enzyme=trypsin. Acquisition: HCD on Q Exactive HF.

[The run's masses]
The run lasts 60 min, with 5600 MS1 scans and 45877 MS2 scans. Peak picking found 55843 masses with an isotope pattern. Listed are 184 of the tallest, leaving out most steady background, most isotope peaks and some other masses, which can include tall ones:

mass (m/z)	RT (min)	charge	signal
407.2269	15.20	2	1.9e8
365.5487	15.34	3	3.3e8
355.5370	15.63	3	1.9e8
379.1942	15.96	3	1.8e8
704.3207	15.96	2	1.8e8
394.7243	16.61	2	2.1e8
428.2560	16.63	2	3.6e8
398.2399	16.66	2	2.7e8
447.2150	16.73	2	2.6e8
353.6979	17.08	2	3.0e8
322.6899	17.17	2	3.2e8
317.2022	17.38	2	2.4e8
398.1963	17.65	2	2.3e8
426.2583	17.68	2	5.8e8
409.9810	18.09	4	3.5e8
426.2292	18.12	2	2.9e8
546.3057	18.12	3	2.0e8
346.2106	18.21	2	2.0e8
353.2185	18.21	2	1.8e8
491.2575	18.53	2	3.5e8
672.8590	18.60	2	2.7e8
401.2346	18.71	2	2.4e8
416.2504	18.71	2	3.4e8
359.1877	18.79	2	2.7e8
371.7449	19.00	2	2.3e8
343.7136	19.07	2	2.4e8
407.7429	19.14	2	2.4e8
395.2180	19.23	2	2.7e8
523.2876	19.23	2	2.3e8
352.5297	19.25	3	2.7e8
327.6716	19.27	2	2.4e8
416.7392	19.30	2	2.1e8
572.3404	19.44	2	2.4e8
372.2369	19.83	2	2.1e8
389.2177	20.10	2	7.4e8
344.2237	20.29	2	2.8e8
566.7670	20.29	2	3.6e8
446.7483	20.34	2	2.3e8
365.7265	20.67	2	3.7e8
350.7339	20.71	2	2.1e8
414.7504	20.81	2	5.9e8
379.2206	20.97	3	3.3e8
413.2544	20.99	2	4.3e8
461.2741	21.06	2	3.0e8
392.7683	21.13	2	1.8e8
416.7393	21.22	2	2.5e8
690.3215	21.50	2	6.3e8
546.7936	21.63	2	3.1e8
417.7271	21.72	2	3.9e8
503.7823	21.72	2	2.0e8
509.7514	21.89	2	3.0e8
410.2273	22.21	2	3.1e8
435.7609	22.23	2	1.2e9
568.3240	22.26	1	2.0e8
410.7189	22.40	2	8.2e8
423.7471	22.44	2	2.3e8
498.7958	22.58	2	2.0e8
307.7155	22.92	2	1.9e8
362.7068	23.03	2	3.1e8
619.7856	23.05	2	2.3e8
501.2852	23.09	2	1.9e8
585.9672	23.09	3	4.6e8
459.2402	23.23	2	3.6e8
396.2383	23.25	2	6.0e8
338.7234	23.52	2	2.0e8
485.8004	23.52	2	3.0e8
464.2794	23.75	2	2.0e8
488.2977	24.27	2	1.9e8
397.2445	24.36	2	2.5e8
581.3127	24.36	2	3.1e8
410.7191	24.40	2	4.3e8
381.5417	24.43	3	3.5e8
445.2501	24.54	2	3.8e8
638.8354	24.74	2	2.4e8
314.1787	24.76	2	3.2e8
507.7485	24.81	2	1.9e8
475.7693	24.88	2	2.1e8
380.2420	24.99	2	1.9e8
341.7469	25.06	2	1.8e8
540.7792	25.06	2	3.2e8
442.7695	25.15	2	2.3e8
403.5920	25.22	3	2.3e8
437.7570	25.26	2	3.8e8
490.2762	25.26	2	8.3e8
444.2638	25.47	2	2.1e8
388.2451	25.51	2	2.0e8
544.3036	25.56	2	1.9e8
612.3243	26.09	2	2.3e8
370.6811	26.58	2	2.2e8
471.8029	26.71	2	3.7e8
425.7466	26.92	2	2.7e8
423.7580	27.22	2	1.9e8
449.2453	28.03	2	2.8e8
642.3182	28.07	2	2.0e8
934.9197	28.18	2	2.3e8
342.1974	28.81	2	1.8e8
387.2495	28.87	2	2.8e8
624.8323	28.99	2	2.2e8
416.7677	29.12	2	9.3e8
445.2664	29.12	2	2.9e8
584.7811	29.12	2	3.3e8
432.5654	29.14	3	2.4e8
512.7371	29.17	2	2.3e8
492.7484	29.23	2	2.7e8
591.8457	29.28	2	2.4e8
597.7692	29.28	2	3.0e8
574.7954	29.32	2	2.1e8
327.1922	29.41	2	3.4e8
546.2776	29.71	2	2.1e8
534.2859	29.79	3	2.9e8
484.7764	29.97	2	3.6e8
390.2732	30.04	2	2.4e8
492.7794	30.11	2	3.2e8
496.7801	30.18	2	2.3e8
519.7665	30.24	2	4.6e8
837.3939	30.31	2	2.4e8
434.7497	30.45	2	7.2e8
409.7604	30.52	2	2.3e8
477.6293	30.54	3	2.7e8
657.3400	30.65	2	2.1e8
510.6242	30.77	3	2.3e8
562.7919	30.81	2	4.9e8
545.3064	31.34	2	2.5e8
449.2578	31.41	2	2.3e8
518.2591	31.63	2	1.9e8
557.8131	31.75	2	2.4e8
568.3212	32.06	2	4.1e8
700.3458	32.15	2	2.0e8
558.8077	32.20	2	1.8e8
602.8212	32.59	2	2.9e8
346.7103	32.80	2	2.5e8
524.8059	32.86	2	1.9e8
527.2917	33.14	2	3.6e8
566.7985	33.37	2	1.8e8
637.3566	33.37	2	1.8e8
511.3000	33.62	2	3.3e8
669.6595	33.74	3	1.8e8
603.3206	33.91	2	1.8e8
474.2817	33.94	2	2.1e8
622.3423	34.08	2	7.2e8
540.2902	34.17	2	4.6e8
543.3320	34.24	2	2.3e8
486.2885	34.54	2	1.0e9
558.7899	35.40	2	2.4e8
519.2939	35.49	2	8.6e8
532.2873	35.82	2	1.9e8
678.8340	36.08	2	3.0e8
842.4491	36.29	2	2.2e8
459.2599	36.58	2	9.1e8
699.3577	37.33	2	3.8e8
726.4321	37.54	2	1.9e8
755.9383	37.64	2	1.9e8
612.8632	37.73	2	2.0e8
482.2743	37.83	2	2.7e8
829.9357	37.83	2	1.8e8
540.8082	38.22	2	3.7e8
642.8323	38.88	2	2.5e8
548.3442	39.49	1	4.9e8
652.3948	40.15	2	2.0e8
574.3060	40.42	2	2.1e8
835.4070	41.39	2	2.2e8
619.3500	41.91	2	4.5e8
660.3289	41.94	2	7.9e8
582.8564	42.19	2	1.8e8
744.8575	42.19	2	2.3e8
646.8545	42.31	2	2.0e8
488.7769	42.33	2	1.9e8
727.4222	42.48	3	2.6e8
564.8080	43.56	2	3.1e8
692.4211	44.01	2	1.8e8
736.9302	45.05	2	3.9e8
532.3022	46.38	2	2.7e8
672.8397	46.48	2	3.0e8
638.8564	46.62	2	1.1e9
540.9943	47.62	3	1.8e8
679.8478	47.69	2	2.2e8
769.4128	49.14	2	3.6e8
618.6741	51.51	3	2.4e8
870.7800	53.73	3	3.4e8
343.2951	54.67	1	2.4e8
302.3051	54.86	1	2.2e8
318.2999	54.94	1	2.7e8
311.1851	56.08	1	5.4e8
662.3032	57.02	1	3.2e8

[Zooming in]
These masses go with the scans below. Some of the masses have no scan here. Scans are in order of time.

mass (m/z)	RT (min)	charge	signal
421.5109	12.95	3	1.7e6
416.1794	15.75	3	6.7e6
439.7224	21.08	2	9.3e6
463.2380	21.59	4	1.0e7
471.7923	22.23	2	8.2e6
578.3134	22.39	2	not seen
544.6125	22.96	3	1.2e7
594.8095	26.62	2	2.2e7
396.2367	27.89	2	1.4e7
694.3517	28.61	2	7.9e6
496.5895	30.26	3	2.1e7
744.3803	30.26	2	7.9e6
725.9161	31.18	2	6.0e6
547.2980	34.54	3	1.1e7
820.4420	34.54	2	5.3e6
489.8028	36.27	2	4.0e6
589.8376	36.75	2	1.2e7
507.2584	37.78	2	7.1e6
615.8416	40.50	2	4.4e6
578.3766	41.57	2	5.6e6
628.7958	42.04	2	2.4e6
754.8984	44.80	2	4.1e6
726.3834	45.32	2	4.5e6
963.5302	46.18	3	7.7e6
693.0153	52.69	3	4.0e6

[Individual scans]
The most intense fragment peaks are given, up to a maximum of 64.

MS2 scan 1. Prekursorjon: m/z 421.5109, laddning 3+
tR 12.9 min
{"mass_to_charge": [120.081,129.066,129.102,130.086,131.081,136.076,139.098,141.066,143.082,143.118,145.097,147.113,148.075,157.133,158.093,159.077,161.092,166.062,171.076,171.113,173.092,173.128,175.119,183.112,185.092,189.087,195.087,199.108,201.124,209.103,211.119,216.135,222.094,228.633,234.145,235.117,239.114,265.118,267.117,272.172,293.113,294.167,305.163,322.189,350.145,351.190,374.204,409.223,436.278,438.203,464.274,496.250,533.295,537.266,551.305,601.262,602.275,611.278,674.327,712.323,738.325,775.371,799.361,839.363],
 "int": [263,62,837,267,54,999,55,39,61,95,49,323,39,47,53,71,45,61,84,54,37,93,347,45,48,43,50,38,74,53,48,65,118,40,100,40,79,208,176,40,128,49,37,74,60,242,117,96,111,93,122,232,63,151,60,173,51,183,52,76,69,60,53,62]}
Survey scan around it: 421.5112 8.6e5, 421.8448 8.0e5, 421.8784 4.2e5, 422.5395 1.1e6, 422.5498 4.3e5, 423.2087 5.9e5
Peptide call: MYETHYGM(+15.99)SK
How sure: firm
Peak assignments: 129.102 [y(1)-H2O] | 130.086 [y(1)-NH3] | 136.076 [imm Y] | 147.113 [y(1)] | 216.135 [y(2)-H2O] | 234.145 [y(2)] | 267.117 [a(2)] | 374.204 [y(4)-CH4SO] | 438.203 [y(4)] | 537.266 [y(5)-CH4SO] | 601.262 [y(5)] | 674.327 [y(6)-CH4SO] | 738.325 [y(6)] | 775.371 [y(7)-CH4SO] | 839.363 [y(7)]

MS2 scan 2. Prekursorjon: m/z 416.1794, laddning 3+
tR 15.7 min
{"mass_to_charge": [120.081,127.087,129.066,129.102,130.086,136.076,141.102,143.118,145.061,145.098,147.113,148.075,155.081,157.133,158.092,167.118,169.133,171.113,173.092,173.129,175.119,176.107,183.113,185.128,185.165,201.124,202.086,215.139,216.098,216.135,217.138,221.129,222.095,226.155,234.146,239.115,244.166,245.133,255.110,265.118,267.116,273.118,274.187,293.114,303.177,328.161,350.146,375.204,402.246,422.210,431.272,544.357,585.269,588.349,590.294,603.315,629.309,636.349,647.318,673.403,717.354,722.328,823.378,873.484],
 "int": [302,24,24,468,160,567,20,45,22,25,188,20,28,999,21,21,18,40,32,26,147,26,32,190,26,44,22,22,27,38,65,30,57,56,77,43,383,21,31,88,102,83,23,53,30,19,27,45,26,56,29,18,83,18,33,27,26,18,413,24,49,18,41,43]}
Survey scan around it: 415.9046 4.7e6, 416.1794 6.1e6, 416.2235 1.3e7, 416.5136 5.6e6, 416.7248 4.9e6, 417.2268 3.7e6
Against scan 1, the neutral mass is about 15.99 Da lighter. Recurring here: scan 1's y(1) and y(2). Shifted by that mass: scan 1's y(4) to 422.210, y(5) to 585.269, y(6) to 722.328, y(7) to 823.378.
Peptide call: MYETHYGMSK
How sure: firm
Peak assignments: 129.102 [y(1)-H2O] | 130.086 [y(1)-NH3] | 136.076 [imm Y] | 147.113 [y(1)] | 216.135 [y(2)-H2O] | 234.146 [y(2)] | 267.116 [a(2)] | 422.210 [y(4)] | 585.269 [y(5)] | 722.328 [y(6)] | 823.378 [y(7)]
Likely interfering peptide: KMLAEELKQR, 3+, precursor 415.90. Ions: 175.119 [y(1)] | 303.177 [y(2)] | 431.272 [y(3)] | 544.357 [y(4)] | 673.403 [y(5)] | 873.484 [y(7)]

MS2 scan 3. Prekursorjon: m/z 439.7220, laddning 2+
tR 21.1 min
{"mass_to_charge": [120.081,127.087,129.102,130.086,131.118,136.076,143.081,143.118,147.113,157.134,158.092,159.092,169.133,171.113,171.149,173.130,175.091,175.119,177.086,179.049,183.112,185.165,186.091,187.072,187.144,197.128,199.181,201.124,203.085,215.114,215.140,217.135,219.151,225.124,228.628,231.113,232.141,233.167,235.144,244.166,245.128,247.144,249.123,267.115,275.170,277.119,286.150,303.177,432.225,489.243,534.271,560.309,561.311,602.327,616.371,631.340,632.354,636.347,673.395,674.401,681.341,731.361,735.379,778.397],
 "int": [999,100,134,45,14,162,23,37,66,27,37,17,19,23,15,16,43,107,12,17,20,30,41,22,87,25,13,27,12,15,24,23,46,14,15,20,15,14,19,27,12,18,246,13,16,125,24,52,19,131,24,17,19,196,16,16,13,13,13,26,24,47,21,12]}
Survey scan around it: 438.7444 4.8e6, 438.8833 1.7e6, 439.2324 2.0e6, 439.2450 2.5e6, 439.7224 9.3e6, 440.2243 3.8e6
Peptide call: FELGEAGR
How sure: firm
Peak assignments: 120.081 [imm F] | 143.118 [int(LG-CO)] | 158.092 [y(1)-NH3] | 171.113 [int(LG)] | 175.119 [y(1)] | 187.072 [int(GE)] | 215.114 [y(2)-NH3] | 232.141 [y(2)] | 245.128 [y(5) 2+] | 249.123 [a(2)] | 277.119 [b(2)] | 286.150 [y(3)-NH3] | 303.177 [y(3)] | 432.225 [y(4)] | 489.243 [y(5)] | 602.327 [y(6)] | 731.361 [y(7)]

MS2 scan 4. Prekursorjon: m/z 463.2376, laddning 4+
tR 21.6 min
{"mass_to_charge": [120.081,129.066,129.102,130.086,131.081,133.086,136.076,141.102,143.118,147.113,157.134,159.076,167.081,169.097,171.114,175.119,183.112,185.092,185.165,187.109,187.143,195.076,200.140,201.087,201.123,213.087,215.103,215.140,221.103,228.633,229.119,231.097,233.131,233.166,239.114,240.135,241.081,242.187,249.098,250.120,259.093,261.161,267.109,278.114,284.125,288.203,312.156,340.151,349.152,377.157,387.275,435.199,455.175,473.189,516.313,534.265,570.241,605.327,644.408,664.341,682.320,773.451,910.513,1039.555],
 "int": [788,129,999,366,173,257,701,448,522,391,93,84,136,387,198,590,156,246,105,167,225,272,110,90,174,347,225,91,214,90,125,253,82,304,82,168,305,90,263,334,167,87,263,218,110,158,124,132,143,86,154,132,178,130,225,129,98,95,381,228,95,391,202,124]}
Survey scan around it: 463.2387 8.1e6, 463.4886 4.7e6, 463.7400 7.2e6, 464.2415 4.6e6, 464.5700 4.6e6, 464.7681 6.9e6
Peptide call: EEVDPAAVEHEKEVLR
How sure: firm
Peak assignments: 175.119 [y(1)] | 231.097 [a(2)] | 240.135 [int(PAA)] | 241.081 [b(2)-H2O] | 259.093 [b(2)] | 284.125 [int(DPA)] | 288.203 [y(2)] | 312.156 [int(VDP)] | 340.151 [b(3)-H2O] | 387.275 [y(3)] | 455.175 [b(4)-H2O] | 473.189 [b(4)] | 516.313 [y(4)] | 570.241 [b(5)] | 644.408 [y(5)] | 773.451 [y(6)] | 910.513 [y(7)] | 1039.555 [y(8)]

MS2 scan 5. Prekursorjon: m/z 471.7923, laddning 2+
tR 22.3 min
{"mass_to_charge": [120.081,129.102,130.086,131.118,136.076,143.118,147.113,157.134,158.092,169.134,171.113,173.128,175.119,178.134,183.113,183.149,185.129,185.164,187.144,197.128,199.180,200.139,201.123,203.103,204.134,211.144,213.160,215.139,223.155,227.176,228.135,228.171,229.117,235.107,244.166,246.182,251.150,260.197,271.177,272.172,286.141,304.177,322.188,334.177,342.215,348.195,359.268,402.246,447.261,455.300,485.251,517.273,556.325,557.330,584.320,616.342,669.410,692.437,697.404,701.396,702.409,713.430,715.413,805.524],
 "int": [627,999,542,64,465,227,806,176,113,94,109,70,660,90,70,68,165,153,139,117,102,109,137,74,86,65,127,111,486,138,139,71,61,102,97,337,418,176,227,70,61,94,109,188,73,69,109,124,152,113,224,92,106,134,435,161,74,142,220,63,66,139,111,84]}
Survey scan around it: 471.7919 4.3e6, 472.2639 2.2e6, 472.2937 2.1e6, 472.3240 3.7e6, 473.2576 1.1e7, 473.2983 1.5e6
Peptide call: HLAYVLVK
How sure: firm
Peak assignments: 129.102 [y(1)-H2O] | 130.086 [y(1)-NH3] | 136.076 [imm Y] | 147.113 [y(1)] | 223.155 [a(2)] | 228.171 [y(2)-H2O] | 246.182 [y(2)] | 251.150 [b(2)] | 304.177 [b(3)-H2O] | 322.188 [b(3)] | 334.177 [int(AYV)] | 359.268 [y(3)] | 447.261 [int(LAYV)] | 485.251 [b(4)] | 556.325 [a(5)] | 584.320 [b(5)] | 669.410 [a(6)] | 692.437 [y(6)] | 697.404 [b(6)] | 805.524 [y(7)]

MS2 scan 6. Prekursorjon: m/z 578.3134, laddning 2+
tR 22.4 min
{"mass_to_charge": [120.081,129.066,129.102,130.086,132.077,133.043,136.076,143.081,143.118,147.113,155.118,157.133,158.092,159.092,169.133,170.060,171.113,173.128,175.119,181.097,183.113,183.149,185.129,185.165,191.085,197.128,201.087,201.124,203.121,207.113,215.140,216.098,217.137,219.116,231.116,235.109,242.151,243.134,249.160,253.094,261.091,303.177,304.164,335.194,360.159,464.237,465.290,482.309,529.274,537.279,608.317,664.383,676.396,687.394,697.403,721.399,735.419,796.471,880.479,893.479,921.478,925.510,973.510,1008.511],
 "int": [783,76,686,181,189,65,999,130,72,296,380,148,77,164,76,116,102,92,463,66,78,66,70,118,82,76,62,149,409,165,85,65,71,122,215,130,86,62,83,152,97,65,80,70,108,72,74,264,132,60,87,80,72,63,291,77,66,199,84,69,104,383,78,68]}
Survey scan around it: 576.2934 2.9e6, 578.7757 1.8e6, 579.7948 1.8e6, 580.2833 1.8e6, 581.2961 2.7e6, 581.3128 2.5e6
Peptide call: VMEVSQPPIR
How sure: firm
Peak assignments: 158.092 [y(1)-NH3] | 175.119 [y(1)] | 203.121 [a(2)] | 231.116 [b(2)] | 360.159 [b(3)] | 482.309 [y(4)] | 697.403 [y(6)] | 796.471 [y(7)] | 925.510 [y(8)]

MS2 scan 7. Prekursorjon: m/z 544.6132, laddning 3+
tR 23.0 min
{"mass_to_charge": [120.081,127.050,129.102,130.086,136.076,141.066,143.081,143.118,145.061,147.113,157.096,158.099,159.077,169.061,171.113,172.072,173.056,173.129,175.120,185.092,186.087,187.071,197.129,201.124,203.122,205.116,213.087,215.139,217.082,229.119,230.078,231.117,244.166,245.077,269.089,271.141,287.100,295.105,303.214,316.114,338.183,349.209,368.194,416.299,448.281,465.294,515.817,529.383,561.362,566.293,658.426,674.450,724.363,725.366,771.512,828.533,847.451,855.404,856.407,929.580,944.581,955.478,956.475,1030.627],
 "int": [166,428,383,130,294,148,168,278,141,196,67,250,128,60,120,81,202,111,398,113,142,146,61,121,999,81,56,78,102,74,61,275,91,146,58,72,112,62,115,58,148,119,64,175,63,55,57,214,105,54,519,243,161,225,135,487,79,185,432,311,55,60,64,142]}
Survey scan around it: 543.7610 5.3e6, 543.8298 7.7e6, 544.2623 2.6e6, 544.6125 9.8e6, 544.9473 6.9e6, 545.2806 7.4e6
Peptide call: GDNADETTGIEIIKR
How sure: firm
Peak assignments: 145.061 [a(2)] | 173.056 [b(2)] | 175.120 [y(1)] | 269.089 [b(3)-H2O] | 287.100 [b(3)] | 303.214 [y(2)] | 316.114 [int(ADE)] | 416.299 [y(3)] | 465.294 [y(8) 2+] | 515.817 [y(9) 2+] | 529.383 [y(4)] | 658.426 [y(5)] | 771.512 [y(6)] | 828.533 [y(7)] | 929.580 [y(8)] | 1030.627 [y(9)]

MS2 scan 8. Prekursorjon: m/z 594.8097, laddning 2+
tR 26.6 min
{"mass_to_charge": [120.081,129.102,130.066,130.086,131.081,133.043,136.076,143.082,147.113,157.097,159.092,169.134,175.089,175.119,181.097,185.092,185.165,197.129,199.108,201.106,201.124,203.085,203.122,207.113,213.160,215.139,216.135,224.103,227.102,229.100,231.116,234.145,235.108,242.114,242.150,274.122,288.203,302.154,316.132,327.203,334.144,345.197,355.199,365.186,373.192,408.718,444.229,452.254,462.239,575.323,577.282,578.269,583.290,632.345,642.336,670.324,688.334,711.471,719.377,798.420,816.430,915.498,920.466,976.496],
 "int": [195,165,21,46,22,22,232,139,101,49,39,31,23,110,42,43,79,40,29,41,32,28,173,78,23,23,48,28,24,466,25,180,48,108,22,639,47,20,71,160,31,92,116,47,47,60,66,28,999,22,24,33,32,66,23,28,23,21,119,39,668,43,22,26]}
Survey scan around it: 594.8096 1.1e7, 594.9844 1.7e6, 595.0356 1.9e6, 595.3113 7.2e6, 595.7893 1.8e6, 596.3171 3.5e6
Peptide call: AAMVPSGIPMSK
How sure: firm
Peak assignments: 129.102 [y(1)-H2O] | 130.086 [y(1)-NH3] | 143.082 [b(2)] | 147.113 [y(1)] | 157.097 [int(PS-CO)] | 169.134 [int(VP-CO)] | 175.089 [int(AM-CO)] | 185.092 [int(PS)] | 197.129 [int(VP)] | 201.106 [int(PM-CO)] | 203.085 [int(AM)] | 203.122 [int(MV-CO)] | 216.135 [y(2)-H2O] | 224.103 [int(PSG-H2O)] | 229.100 [int(PM)] | 231.116 [int(MV)] | 234.145 [y(2)] | 242.114 [int(PSG)] | 274.122 [b(3)] | 302.154 [int(AMV)] | 316.132 [int(PMS)] | 345.197 [a(4)] | 355.199 [int(PSGI)] | 365.186 [y(3)] | 373.192 [b(4)] | 408.718 [y(8) 2+] | 444.229 [y(4)-H2O] | 452.254 [int(PSGIP)] | 462.239 [y(4)] | 575.323 [y(5)] | 583.290 [int(PSGIPM)] | 632.345 [y(6)] | 719.377 [y(7)] | 798.420 [y(8)-H2O] | 816.430 [y(8)] | 915.498 [y(9)]

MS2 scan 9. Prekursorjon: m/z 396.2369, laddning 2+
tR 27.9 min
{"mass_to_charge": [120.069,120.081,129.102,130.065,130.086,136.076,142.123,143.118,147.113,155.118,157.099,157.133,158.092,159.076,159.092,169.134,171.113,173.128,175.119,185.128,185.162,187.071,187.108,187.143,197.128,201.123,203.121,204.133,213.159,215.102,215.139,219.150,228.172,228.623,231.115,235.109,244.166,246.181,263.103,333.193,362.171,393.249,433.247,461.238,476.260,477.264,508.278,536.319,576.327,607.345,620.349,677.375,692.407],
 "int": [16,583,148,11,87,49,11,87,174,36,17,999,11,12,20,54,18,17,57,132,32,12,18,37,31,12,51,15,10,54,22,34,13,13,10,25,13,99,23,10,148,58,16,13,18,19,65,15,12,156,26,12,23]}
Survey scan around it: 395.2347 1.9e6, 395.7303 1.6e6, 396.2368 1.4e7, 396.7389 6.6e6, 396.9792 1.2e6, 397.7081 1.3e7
Peptide call: AIVDFVK
How sure: firm
Peak assignments: 120.081 [imm F] | 129.102 [y(1)-H2O] | 130.086 [y(1)-NH3] | 147.113 [y(1)] | 157.133 [a(2)] | 185.128 [b(2)] | 187.108 [int(VD-CO)] | 213.159 [int(IV)] | 215.102 [int(VD)] | 228.172 [y(2)-H2O] | 235.109 [int(DF-CO)] | 246.181 [y(2)] | 263.103 [int(DF)] | 362.171 [int(VDF)] | 393.249 [y(3)] | 461.238 [int(VDFV)] | 508.278 [y(4)] | 607.345 [y(5)]

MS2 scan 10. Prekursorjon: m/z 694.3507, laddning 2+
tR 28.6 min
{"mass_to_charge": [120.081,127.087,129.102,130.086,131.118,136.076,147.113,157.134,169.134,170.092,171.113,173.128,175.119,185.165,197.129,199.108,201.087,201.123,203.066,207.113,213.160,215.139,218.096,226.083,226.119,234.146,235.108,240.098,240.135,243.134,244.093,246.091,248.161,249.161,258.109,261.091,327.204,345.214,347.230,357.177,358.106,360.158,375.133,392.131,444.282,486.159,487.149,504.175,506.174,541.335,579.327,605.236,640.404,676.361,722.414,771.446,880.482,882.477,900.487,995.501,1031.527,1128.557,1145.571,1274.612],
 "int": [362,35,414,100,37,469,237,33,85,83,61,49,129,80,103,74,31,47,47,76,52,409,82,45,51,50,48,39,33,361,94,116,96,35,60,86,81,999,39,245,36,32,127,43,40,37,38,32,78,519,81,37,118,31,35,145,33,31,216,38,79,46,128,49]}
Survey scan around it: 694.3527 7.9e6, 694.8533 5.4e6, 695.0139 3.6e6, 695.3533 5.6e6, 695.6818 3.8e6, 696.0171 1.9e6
Peptide call: IENMEMVPVPTK
How sure: firm
Peak assignments: 129.102 [y(1)-H2O] | 130.086 [y(1)-NH3] | 147.113 [y(1)] | 169.134 [int(VP-CO)] | 171.113 [int(PT-CO)] | 197.129 [int(VP)] | 199.108 [int(PT)] | 215.139 [a(2)] | 218.096 [int(NM-CO)] | 226.083 [int(EN-H2O)] | 243.134 [b(2)] | 244.093 [int(EN)] | 246.091 [int(NM)] | 248.161 [y(2)] | 261.091 [int(ME)] | 327.204 [y(3)-H2O] | 345.214 [y(3)] | 357.177 [b(3)] | 360.158 [int(EMV)] | 375.133 [int(ENM)] | 392.131 [int(MEM)] | 444.282 [y(4)] | 504.175 [int(ENME)] | 506.174 [int(NMEM)] | 541.335 [y(5)] | 640.404 [y(6)] | 771.446 [y(7)] | 882.477 [y(8)-H2O] | 900.487 [y(8)] | 1031.527 [y(9)] | 1145.571 [y(10)] | 1274.612 [y(11)]

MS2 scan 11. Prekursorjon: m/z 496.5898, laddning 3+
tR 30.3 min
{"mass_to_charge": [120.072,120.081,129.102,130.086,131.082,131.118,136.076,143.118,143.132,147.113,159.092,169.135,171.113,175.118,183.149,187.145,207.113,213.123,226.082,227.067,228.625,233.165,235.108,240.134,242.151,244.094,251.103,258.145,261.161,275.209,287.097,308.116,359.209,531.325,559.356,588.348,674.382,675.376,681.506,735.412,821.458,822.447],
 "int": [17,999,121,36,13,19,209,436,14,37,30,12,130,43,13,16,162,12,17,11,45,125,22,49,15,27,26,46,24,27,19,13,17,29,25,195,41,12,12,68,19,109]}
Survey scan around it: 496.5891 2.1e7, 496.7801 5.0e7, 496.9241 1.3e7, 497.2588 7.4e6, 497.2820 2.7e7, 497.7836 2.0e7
Peptide call: FLQDYFDGNLKK
How sure: firm
Peak assignments: 120.081 [imm F] | 129.102 [y(1)-H2O] | 130.086 [y(1)-NH3] | 136.076 [imm Y] | 147.113 [y(1)] | 233.165 [a(2)] | 242.151 [int(LQ)] | 244.094 [int(QD)] | 261.161 [b(2)] | 275.209 [y(2)] | 287.097 [int(DGN)] | 559.356 [y(5)] | 674.382 [y(6)] | 821.458 [y(7)]

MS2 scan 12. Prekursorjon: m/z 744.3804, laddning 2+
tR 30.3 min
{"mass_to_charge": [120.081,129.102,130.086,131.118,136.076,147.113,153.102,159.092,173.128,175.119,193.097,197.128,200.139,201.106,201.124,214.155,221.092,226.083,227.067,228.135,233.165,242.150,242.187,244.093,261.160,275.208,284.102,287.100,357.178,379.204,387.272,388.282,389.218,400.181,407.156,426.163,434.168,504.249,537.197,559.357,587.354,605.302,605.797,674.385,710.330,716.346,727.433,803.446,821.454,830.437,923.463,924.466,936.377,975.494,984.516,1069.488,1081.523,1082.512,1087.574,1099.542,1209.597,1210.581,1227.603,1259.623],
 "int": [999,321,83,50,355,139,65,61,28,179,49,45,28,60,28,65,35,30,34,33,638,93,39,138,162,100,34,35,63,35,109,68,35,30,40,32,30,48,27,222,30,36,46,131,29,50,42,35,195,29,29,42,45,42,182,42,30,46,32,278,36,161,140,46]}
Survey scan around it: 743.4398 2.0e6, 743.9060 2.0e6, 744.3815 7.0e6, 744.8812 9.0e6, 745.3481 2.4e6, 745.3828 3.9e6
The same neutral mass as scan 11, at another charge and at about the same time. The peaks in common include scan 11's b(2), y(1), y(2), y(5), y(6) and y(7).
Peptide call: FLQDYFDGNLKK
How sure: firm
Peak assignments: 120.081 [imm F] | 129.102 [y(1)-H2O] | 130.086 [y(1)-NH3] | 136.076 [imm Y] | 147.113 [y(1)] | 200.139 [int(NL-CO)] | 214.155 [int(LQ-CO)] | 228.135 [int(NL)] | 233.165 [a(2)] | 242.150 [int(LQ)] | 242.187 [int(LK)] | 244.093 [int(QD)] | 261.160 [b(2)] | 275.208 [y(2)] | 287.100 [int(DGN)] | 357.178 [int(LQD)] | 389.218 [b(3)] | 400.181 [int(DGNL)] | 407.156 [int(QDY)] | 426.163 [int(DYF)] | 434.168 [int(FDGN)] | 504.249 [b(4)] | 559.357 [y(5)] | 605.302 [y(10)-H2O 2+] | 605.797 [y(10)-NH3 2+] | 674.385 [y(6)] | 803.446 [y(7)-H2O] | 821.454 [y(7)] | 984.516 [y(8)] | 1081.523 [y(9)-H2O] | 1082.512 [y(9)-NH3] | 1099.542 [y(9)] | 1209.597 [y(10)-H2O] | 1210.581 [y(10)-NH3] | 1227.603 [y(10)]

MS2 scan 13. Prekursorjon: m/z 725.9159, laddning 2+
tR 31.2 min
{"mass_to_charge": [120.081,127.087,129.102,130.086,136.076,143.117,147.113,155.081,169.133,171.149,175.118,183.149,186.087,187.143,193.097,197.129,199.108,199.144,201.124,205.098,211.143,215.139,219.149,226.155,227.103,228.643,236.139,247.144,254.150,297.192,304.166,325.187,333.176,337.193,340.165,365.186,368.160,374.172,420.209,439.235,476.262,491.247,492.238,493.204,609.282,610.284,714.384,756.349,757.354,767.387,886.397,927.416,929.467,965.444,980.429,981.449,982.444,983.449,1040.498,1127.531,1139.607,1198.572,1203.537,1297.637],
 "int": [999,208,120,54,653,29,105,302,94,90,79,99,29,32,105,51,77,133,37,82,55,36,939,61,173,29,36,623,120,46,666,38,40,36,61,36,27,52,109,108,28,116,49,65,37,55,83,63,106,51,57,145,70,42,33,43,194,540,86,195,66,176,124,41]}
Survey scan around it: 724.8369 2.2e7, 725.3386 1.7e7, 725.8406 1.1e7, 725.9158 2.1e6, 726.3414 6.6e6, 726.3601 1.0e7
Peptide call: VVIPITGAGLNGPDK
How sure: speculative
Peak assignments: 129.102 [y(1)-H2O] | 130.086 [y(1)-NH3] | 147.113 [y(1)] | 171.149 [a(2)] | 199.144 [b(2)] | 929.467 [y(10)] | 1139.607 [y(12)]

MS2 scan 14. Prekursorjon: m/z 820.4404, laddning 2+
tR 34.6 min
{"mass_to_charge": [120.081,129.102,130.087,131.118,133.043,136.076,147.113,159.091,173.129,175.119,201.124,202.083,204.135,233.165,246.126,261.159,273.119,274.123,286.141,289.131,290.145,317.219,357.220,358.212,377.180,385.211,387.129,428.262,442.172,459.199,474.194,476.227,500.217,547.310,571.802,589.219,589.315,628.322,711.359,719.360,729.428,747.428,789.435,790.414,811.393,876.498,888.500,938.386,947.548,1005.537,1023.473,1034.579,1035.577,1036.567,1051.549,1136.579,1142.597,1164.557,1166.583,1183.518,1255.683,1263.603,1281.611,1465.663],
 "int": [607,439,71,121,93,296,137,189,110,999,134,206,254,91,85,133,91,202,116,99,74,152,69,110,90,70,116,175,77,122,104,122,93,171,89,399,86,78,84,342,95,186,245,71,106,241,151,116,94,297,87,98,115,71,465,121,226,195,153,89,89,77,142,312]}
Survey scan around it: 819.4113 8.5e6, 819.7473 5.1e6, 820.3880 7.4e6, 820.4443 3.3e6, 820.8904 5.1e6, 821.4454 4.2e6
Peptide call: IDGVLHEFSTIPGVR
How sure: firm
Peak assignments: 120.081 [imm F] | 175.119 [y(1)] | 201.124 [a(2)] | 286.141 [b(3)] | 385.211 [b(4)] | 428.262 [y(4)] | 571.802 [y(10) 2+] | 729.428 [y(7)] | 876.498 [y(8)] | 1005.537 [y(9)] | 1142.597 [y(10)] | 1255.683 [y(11)]
Likely interfering peptide: SDRDDYVSIIWDR, 2+, precursor 820.39. Ions: 290.145 [y(2)] | 474.194 [b(4)] | 476.227 [y(3)] | 589.219 [b(5)] | 589.315 [y(4)] | 888.500 [y(7)] | 938.386 [b(8)] | 1164.557 [b(10)] | 1166.583 [y(9)] | 1281.611 [y(10)] | 1465.663 [b(12)]

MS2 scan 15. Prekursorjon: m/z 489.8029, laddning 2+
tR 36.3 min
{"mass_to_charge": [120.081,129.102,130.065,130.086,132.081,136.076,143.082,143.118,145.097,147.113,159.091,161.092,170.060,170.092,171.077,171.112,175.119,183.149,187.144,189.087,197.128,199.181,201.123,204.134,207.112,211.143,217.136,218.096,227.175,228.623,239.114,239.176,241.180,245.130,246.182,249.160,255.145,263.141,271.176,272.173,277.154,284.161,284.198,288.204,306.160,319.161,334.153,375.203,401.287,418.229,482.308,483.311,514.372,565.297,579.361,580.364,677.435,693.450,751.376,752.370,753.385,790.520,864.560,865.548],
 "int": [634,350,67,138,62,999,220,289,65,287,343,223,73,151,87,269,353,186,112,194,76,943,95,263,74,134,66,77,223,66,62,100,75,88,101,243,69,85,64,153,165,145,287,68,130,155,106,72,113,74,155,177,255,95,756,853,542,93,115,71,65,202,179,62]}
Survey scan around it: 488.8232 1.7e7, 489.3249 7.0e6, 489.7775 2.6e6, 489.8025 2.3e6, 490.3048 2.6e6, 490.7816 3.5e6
Peptide call: STIYLLLR
How sure: firm
Peak assignments: 136.076 [imm Y] | 161.092 [a(2)] | 171.077 [b(2)-H2O] | 175.119 [y(1)] | 189.087 [b(2)] | 271.176 [y(2)-NH3] | 284.161 [b(3)-H2O] | 288.204 [y(2)] | 401.287 [y(3)] | 514.372 [y(4)] | 677.435 [y(5)] | 790.520 [y(6)]

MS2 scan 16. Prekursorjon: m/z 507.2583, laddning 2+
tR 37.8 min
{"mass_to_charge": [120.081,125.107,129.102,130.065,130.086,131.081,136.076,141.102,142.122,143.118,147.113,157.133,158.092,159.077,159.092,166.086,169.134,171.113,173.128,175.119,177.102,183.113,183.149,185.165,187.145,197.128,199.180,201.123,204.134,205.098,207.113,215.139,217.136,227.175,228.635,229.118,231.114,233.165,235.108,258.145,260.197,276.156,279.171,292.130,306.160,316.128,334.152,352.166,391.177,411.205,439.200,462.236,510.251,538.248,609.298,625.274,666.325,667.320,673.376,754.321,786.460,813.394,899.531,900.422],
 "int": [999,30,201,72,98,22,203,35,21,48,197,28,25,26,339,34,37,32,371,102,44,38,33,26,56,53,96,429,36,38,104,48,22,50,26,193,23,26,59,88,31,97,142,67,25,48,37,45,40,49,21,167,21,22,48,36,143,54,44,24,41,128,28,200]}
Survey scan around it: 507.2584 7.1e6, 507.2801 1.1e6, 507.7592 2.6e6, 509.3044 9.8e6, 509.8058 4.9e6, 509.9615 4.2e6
Peptide call: ISFGFWEK
How sure: firm
Peak assignments: 120.081 [imm F] | 129.102 [y(1)-H2O] | 130.086 [y(1)-NH3] | 147.113 [y(1)] | 159.092 [imm W] | 173.128 [a(2)] | 177.102 [int(FG-CO)] | 183.113 [b(2)-H2O] | 201.123 [b(2)] | 205.098 [int(FG)] | 207.113 [int(SF-CO)] | 235.108 [int(SF)] | 258.145 [y(2)-H2O] | 276.156 [y(2)] | 292.130 [int(SFG)] | 306.160 [int(FW-CO)] | 316.128 [int(WE)] | 334.152 [int(FW)] | 352.166 [int(FGF)] | 391.177 [int(GFW)] | 439.200 [int(SFGF)] | 462.236 [y(3)] | 538.248 [int(FGFW)] | 609.298 [y(4)] | 666.325 [y(5)] | 813.394 [y(6)] | 900.422 [y(7)]

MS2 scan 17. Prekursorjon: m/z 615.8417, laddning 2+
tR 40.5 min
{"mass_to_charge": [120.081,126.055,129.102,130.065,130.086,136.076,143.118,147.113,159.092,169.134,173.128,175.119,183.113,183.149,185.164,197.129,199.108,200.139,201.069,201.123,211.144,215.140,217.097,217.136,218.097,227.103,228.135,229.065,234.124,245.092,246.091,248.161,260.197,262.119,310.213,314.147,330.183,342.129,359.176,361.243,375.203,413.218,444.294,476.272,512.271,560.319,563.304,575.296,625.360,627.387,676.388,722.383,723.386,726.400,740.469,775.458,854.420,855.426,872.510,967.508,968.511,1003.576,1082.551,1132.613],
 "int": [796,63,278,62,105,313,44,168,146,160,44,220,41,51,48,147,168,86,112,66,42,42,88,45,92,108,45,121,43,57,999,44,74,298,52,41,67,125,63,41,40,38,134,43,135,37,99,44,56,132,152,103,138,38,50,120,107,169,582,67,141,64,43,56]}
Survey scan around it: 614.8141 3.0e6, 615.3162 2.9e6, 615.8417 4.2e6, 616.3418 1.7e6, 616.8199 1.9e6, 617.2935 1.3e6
Peptide call: MNIPVLSDLTK
How sure: firm
Peak assignments: 129.102 [y(1)-H2O] | 130.086 [y(1)-NH3] | 147.113 [y(1)] | 218.097 [a(2)] | 229.065 [b(2)-NH3] | 246.091 [b(2)] | 248.161 [y(2)] | 310.213 [int(IPV)] | 330.183 [y(6)-NH3 2+] | 359.176 [b(3)] | 361.243 [y(3)] | 476.272 [y(4)] | 512.271 [int(PVLSD)] | 563.304 [y(5)] | 625.360 [int(PVLSDL)] | 676.388 [y(6)] | 775.458 [y(7)] | 872.510 [y(8)]

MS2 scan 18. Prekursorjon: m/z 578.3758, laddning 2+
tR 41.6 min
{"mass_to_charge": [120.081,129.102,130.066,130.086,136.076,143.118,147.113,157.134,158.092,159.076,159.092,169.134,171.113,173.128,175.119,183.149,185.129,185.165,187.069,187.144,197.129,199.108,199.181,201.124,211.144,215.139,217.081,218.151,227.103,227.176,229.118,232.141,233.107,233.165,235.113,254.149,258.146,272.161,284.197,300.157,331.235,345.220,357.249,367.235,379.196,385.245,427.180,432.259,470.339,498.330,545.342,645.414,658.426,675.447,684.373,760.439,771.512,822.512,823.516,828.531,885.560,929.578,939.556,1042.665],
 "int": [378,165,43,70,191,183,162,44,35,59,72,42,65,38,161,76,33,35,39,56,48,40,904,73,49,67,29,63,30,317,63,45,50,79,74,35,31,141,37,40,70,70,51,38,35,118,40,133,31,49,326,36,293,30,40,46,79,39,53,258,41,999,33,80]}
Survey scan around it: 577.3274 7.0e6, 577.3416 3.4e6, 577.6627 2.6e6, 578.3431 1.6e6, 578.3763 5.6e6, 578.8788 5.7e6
Peptide call: IITGLILSLGR
How sure: firm
Peak assignments: 143.118 [int(GL-CO)] | 158.092 [y(1)-NH3] | 159.076 [int(TG)] | 171.113 [int(GL)] | 173.128 [int(LS-CO)] | 175.119 [y(1)] | 187.144 [int(IT-CO)] | 197.129 [int(IT-H2O)] | 199.181 [a(2)] | 201.124 [int(LS)] | 215.139 [int(IT)] | 227.176 [b(2)] | 232.141 [y(2)] | 254.149 [int(ITG-H2O)] | 258.146 [int(SLG)] | 272.161 [int(ITG)] | 284.197 [int(GLI)] | 357.249 [a(4)] | 367.235 [b(4)-H2O] | 385.245 [b(4)] | 432.259 [y(4)] | 498.330 [b(5)] | 545.342 [y(5)] | 658.426 [y(6)] | 771.512 [y(7)] | 828.531 [y(8)] | 929.578 [y(9)] | 1042.665 [y(10)]

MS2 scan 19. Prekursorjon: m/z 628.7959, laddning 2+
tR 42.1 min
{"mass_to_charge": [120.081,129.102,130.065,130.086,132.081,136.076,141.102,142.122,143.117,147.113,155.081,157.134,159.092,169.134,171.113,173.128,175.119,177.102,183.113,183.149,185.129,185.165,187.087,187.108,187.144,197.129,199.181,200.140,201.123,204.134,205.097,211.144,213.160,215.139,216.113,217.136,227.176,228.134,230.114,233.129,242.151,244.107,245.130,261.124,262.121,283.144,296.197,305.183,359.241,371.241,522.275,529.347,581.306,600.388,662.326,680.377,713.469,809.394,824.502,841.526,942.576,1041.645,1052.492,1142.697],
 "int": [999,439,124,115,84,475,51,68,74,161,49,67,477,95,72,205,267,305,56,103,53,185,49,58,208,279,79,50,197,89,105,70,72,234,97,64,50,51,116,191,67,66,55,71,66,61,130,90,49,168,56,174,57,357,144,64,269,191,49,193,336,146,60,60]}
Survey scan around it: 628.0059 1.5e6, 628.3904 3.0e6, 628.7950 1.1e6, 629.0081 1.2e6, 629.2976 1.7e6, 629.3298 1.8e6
Peptide call: GFGWFGNWTGK
How sure: firm
Peak assignments: 120.081 [imm F] | 129.102 [y(1)-H2O] | 130.086 [y(1)-NH3] | 147.113 [y(1)] | 159.092 [imm W] | 177.102 [a(2)] | 187.087 [b(2)-H2O] | 187.108 [y(2)-NH3] | 204.134 [y(2)] | 205.097 [b(2)] | 244.107 [b(3)-H2O] | 262.121 [b(3)] | 305.183 [y(3)] | 662.326 [y(6)] | 809.394 [y(7)] | 1052.492 [y(9)]
Likely interfering peptide: ITVTQIAGILAR, 2+, precursor 628.39. Ions: 175.119 [y(1)] | 215.139 [b(2)] | 359.241 [y(3)] | 529.347 [y(5)] | 713.469 [y(7)] | 841.526 [y(8)] | 942.576 [y(9)] | 1041.645 [y(10)] | 1142.697 [y(11)]

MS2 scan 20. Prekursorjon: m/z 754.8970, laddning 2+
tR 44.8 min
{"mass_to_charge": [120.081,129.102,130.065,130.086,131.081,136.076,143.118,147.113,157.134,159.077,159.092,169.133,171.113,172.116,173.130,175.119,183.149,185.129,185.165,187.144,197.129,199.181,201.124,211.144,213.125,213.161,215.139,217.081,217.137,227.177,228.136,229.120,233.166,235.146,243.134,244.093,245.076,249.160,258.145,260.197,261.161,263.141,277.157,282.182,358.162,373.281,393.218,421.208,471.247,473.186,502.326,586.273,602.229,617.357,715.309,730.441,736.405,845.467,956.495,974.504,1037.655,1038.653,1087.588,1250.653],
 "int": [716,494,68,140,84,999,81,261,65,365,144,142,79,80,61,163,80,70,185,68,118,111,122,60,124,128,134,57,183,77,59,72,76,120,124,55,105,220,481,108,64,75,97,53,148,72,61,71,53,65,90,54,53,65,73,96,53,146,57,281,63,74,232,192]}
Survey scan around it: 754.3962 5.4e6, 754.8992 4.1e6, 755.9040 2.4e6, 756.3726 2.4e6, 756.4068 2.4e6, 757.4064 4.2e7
Peptide call: TGVYLEDLDELLK picked at isotope +1
How sure: firm
Peak assignments: 129.102 [y(1)-H2O] | 130.086 [y(1)-NH3] | 131.081 [a(2)] | 136.076 [imm Y] | 147.113 [y(1)] | 159.077 [b(2)] | 199.181 [int(LL-CO)] | 201.124 [int(DL-CO)] | 215.139 [int(LE-CO)] | 217.081 [int(ED-CO)] | 227.177 [int(LL)] | 229.120 [int(DL)] | 235.146 [int(VY-CO)] | 243.134 [int(LE)] | 245.076 [int(ED)] | 249.160 [int(YL-CO)] | 258.145 [b(3)] | 260.197 [y(2)] | 263.141 [int(VY)] | 277.157 [int(YL)] | 358.162 [int(LED)] | 373.281 [y(3)] | 421.208 [b(4)] | 471.247 [int(LEDL)] | 473.186 [int(EDLD)] | 502.326 [y(4)] | 617.357 [y(5)] | 730.441 [y(6)] | 845.467 [y(7)] | 956.495 [y(8)-H2O] | 974.504 [y(8)] | 1087.588 [y(9)] | 1250.653 [y(10)]

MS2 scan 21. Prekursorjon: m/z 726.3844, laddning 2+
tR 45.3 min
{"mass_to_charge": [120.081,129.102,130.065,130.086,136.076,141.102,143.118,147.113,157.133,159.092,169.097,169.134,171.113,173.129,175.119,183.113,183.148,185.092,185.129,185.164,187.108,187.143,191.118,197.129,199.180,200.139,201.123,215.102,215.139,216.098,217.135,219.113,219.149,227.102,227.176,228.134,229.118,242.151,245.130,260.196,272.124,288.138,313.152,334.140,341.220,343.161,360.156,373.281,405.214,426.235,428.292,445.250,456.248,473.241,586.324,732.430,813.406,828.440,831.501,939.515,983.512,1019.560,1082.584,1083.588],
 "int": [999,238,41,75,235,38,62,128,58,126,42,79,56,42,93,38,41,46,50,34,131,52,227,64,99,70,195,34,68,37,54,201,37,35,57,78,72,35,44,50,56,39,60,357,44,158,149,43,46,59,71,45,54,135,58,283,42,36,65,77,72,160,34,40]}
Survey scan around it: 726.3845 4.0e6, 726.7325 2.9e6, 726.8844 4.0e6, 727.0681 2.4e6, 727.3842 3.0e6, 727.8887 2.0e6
Peptide call: FADVGMVPFDLIK
How sure: firm
Peak assignments: 120.081 [imm F] | 129.102 [y(1)-H2O] | 130.086 [y(1)-NH3] | 147.113 [y(1)] | 169.134 [int(VP-CO)] | 187.108 [int(DV-CO)] | 191.118 [a(2)] | 197.129 [int(VP)] | 199.180 [int(LI-CO)] | 215.102 [int(DV)] | 217.135 [int(PF-CO)] | 219.113 [b(2)] | 227.176 [int(LI)] | 245.130 [int(PF)] | 260.196 [y(2)] | 272.124 [int(DVG)] | 288.138 [int(VGM)] | 334.140 [b(3)] | 360.156 [int(PFD)] | 373.281 [y(3)] | 473.241 [int(PFDL)] | 586.324 [int(PFDLI)] | 732.430 [y(6)] | 831.501 [y(7)] | 1019.560 [y(9)]
Likely interfering peptide: DINLLVPSGALVAVVGHVGC(+57.02)GK, 3+, precursor 725.74. Ions: 229.118 [b(2)] | 343.161 [b(3)] | 456.248 [b(4)] | 813.406 [y(8)] | 983.512 [y(10)] | 1082.584 [y(11)]

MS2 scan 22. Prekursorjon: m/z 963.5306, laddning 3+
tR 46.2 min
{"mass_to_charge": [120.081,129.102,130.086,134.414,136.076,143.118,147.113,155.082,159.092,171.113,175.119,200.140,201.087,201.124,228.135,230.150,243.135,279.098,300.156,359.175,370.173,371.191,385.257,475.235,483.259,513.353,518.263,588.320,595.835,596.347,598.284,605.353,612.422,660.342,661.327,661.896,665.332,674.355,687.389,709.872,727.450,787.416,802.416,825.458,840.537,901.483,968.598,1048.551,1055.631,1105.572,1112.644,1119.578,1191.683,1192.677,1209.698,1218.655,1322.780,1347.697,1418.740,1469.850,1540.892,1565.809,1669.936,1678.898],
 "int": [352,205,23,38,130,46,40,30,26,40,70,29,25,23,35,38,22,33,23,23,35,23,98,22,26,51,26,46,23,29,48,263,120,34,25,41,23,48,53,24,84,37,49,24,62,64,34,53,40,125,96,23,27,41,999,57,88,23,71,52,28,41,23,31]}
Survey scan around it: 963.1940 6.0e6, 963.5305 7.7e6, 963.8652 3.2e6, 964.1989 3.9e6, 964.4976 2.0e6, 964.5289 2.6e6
Peptide call: unknown
Seems to contain ions of: TKGGMIVDVFGIEAFLPGSQIDVKPIR, 3+, precursor 963.20. Ions: 175.119 [y(1)] | 230.150 [b(2)] | 385.257 [y(3)] | 475.235 [b(5)] | 513.353 [y(4)] | 588.320 [b(6)] | 612.422 [y(5)] | 687.389 [b(7)] | 727.450 [y(6)] | 802.416 [b(8)] | 901.483 [b(9)] | 1048.551 [b(10)] | 1105.572 [b(11)] | 1112.644 [y(10)] | 1209.698 [y(11)] | 1218.655 [b(12)] | 1322.780 [y(12)] | 1347.697 [b(13)] | 1418.740 [b(14)] | 1469.850 [y(13)] | 1540.892 [y(14)] | 1565.809 [b(15)] | 1669.936 [y(15)] | 1678.898 [b(16)]

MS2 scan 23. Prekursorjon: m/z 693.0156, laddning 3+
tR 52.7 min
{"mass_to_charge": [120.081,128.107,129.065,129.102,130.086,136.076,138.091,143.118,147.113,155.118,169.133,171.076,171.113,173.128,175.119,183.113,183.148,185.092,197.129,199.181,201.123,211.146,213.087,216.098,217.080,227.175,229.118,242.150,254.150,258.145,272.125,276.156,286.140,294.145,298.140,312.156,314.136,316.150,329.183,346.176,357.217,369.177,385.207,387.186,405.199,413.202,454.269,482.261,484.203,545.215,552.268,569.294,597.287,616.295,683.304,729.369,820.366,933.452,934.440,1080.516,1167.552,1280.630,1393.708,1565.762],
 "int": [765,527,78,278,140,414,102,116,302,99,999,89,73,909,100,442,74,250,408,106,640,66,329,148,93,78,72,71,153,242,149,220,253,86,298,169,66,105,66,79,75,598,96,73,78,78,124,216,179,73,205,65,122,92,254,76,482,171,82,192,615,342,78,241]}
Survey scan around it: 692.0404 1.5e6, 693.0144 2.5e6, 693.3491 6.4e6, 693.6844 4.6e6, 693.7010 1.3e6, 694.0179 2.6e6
Peptide call: VTDPVGDIISFIHMFEEK
How sure: firm
Peak assignments: 120.081 [imm F] | 129.102 [y(1)-H2O] | 130.086 [y(1)-NH3] | 147.113 [y(1)] | 169.133 [int(PV-CO)] | 173.128 [a(2)] | 183.113 [b(2)-H2O] | 185.092 [int(DP-CO)] | 197.129 [int(PV)] | 199.181 [int(II-CO)] | 201.123 [b(2)] | 213.087 [int(DP)] | 217.080 [int(TD)] | 227.175 [int(II)] | 229.118 [int(DI)] | 254.150 [int(PVG)] | 258.145 [y(2)-H2O] | 272.125 [int(VGD)] | 276.156 [y(2)] | 286.140 [int(GDI)] | 298.140 [b(3)-H2O] | 312.156 [int(DPV)] | 314.136 [int(TDP)] | 316.150 [b(3)] | 369.177 [int(DPVG)] | 385.207 [a(4)] | 387.186 [y(3)-H2O] | 405.199 [y(3)] | 413.202 [b(4)] | 482.261 [int(PVGDI)] | 545.215 [int(HMFE)] | 552.268 [y(4)] | 569.294 [b(6)] | 683.304 [y(5)] | 820.366 [y(6)] | 933.452 [y(7)] | 1080.516 [y(8)] | 1167.552 [y(9)] | 1280.630 [y(10)] | 1393.708 [y(11)] | 1565.762 [y(13)]

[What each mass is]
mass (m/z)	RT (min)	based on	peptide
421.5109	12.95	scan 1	MYETHYGM(+15.99)SK
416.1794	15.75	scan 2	MYETHYGMSK
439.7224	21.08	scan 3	FELGEAGR
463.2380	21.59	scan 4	EEVDPAAVEHEKEVLR
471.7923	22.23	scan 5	HLAYVLVK
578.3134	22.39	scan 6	VMEVSQPPIR
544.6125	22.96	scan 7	GDNADETTGIEIIKR
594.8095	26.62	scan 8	AAMVPSGIPMSK
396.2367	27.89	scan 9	AIVDFVK
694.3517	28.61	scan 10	IENMEMVPVPTK
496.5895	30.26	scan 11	FLQDYFDGNLKK
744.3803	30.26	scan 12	FLQDYFDGNLKK
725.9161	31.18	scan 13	VVIPITGAGLNGPDK (only a guess)
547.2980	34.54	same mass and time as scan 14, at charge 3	IDGVLHEFSTIPGVR
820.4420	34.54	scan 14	IDGVLHEFSTIPGVR
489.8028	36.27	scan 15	STIYLLLR
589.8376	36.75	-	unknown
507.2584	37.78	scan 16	ISFGFWEK
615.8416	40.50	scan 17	MNIPVLSDLTK
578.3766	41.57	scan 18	IITGLILSLGR
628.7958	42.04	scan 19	GFGWFGNWTGK
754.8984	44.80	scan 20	TGVYLEDLDELLK picked at isotope +1
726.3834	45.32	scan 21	FADVGMVPFDLIK
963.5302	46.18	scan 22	unknown
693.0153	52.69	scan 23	VTDPVGDIISFIHMFEEK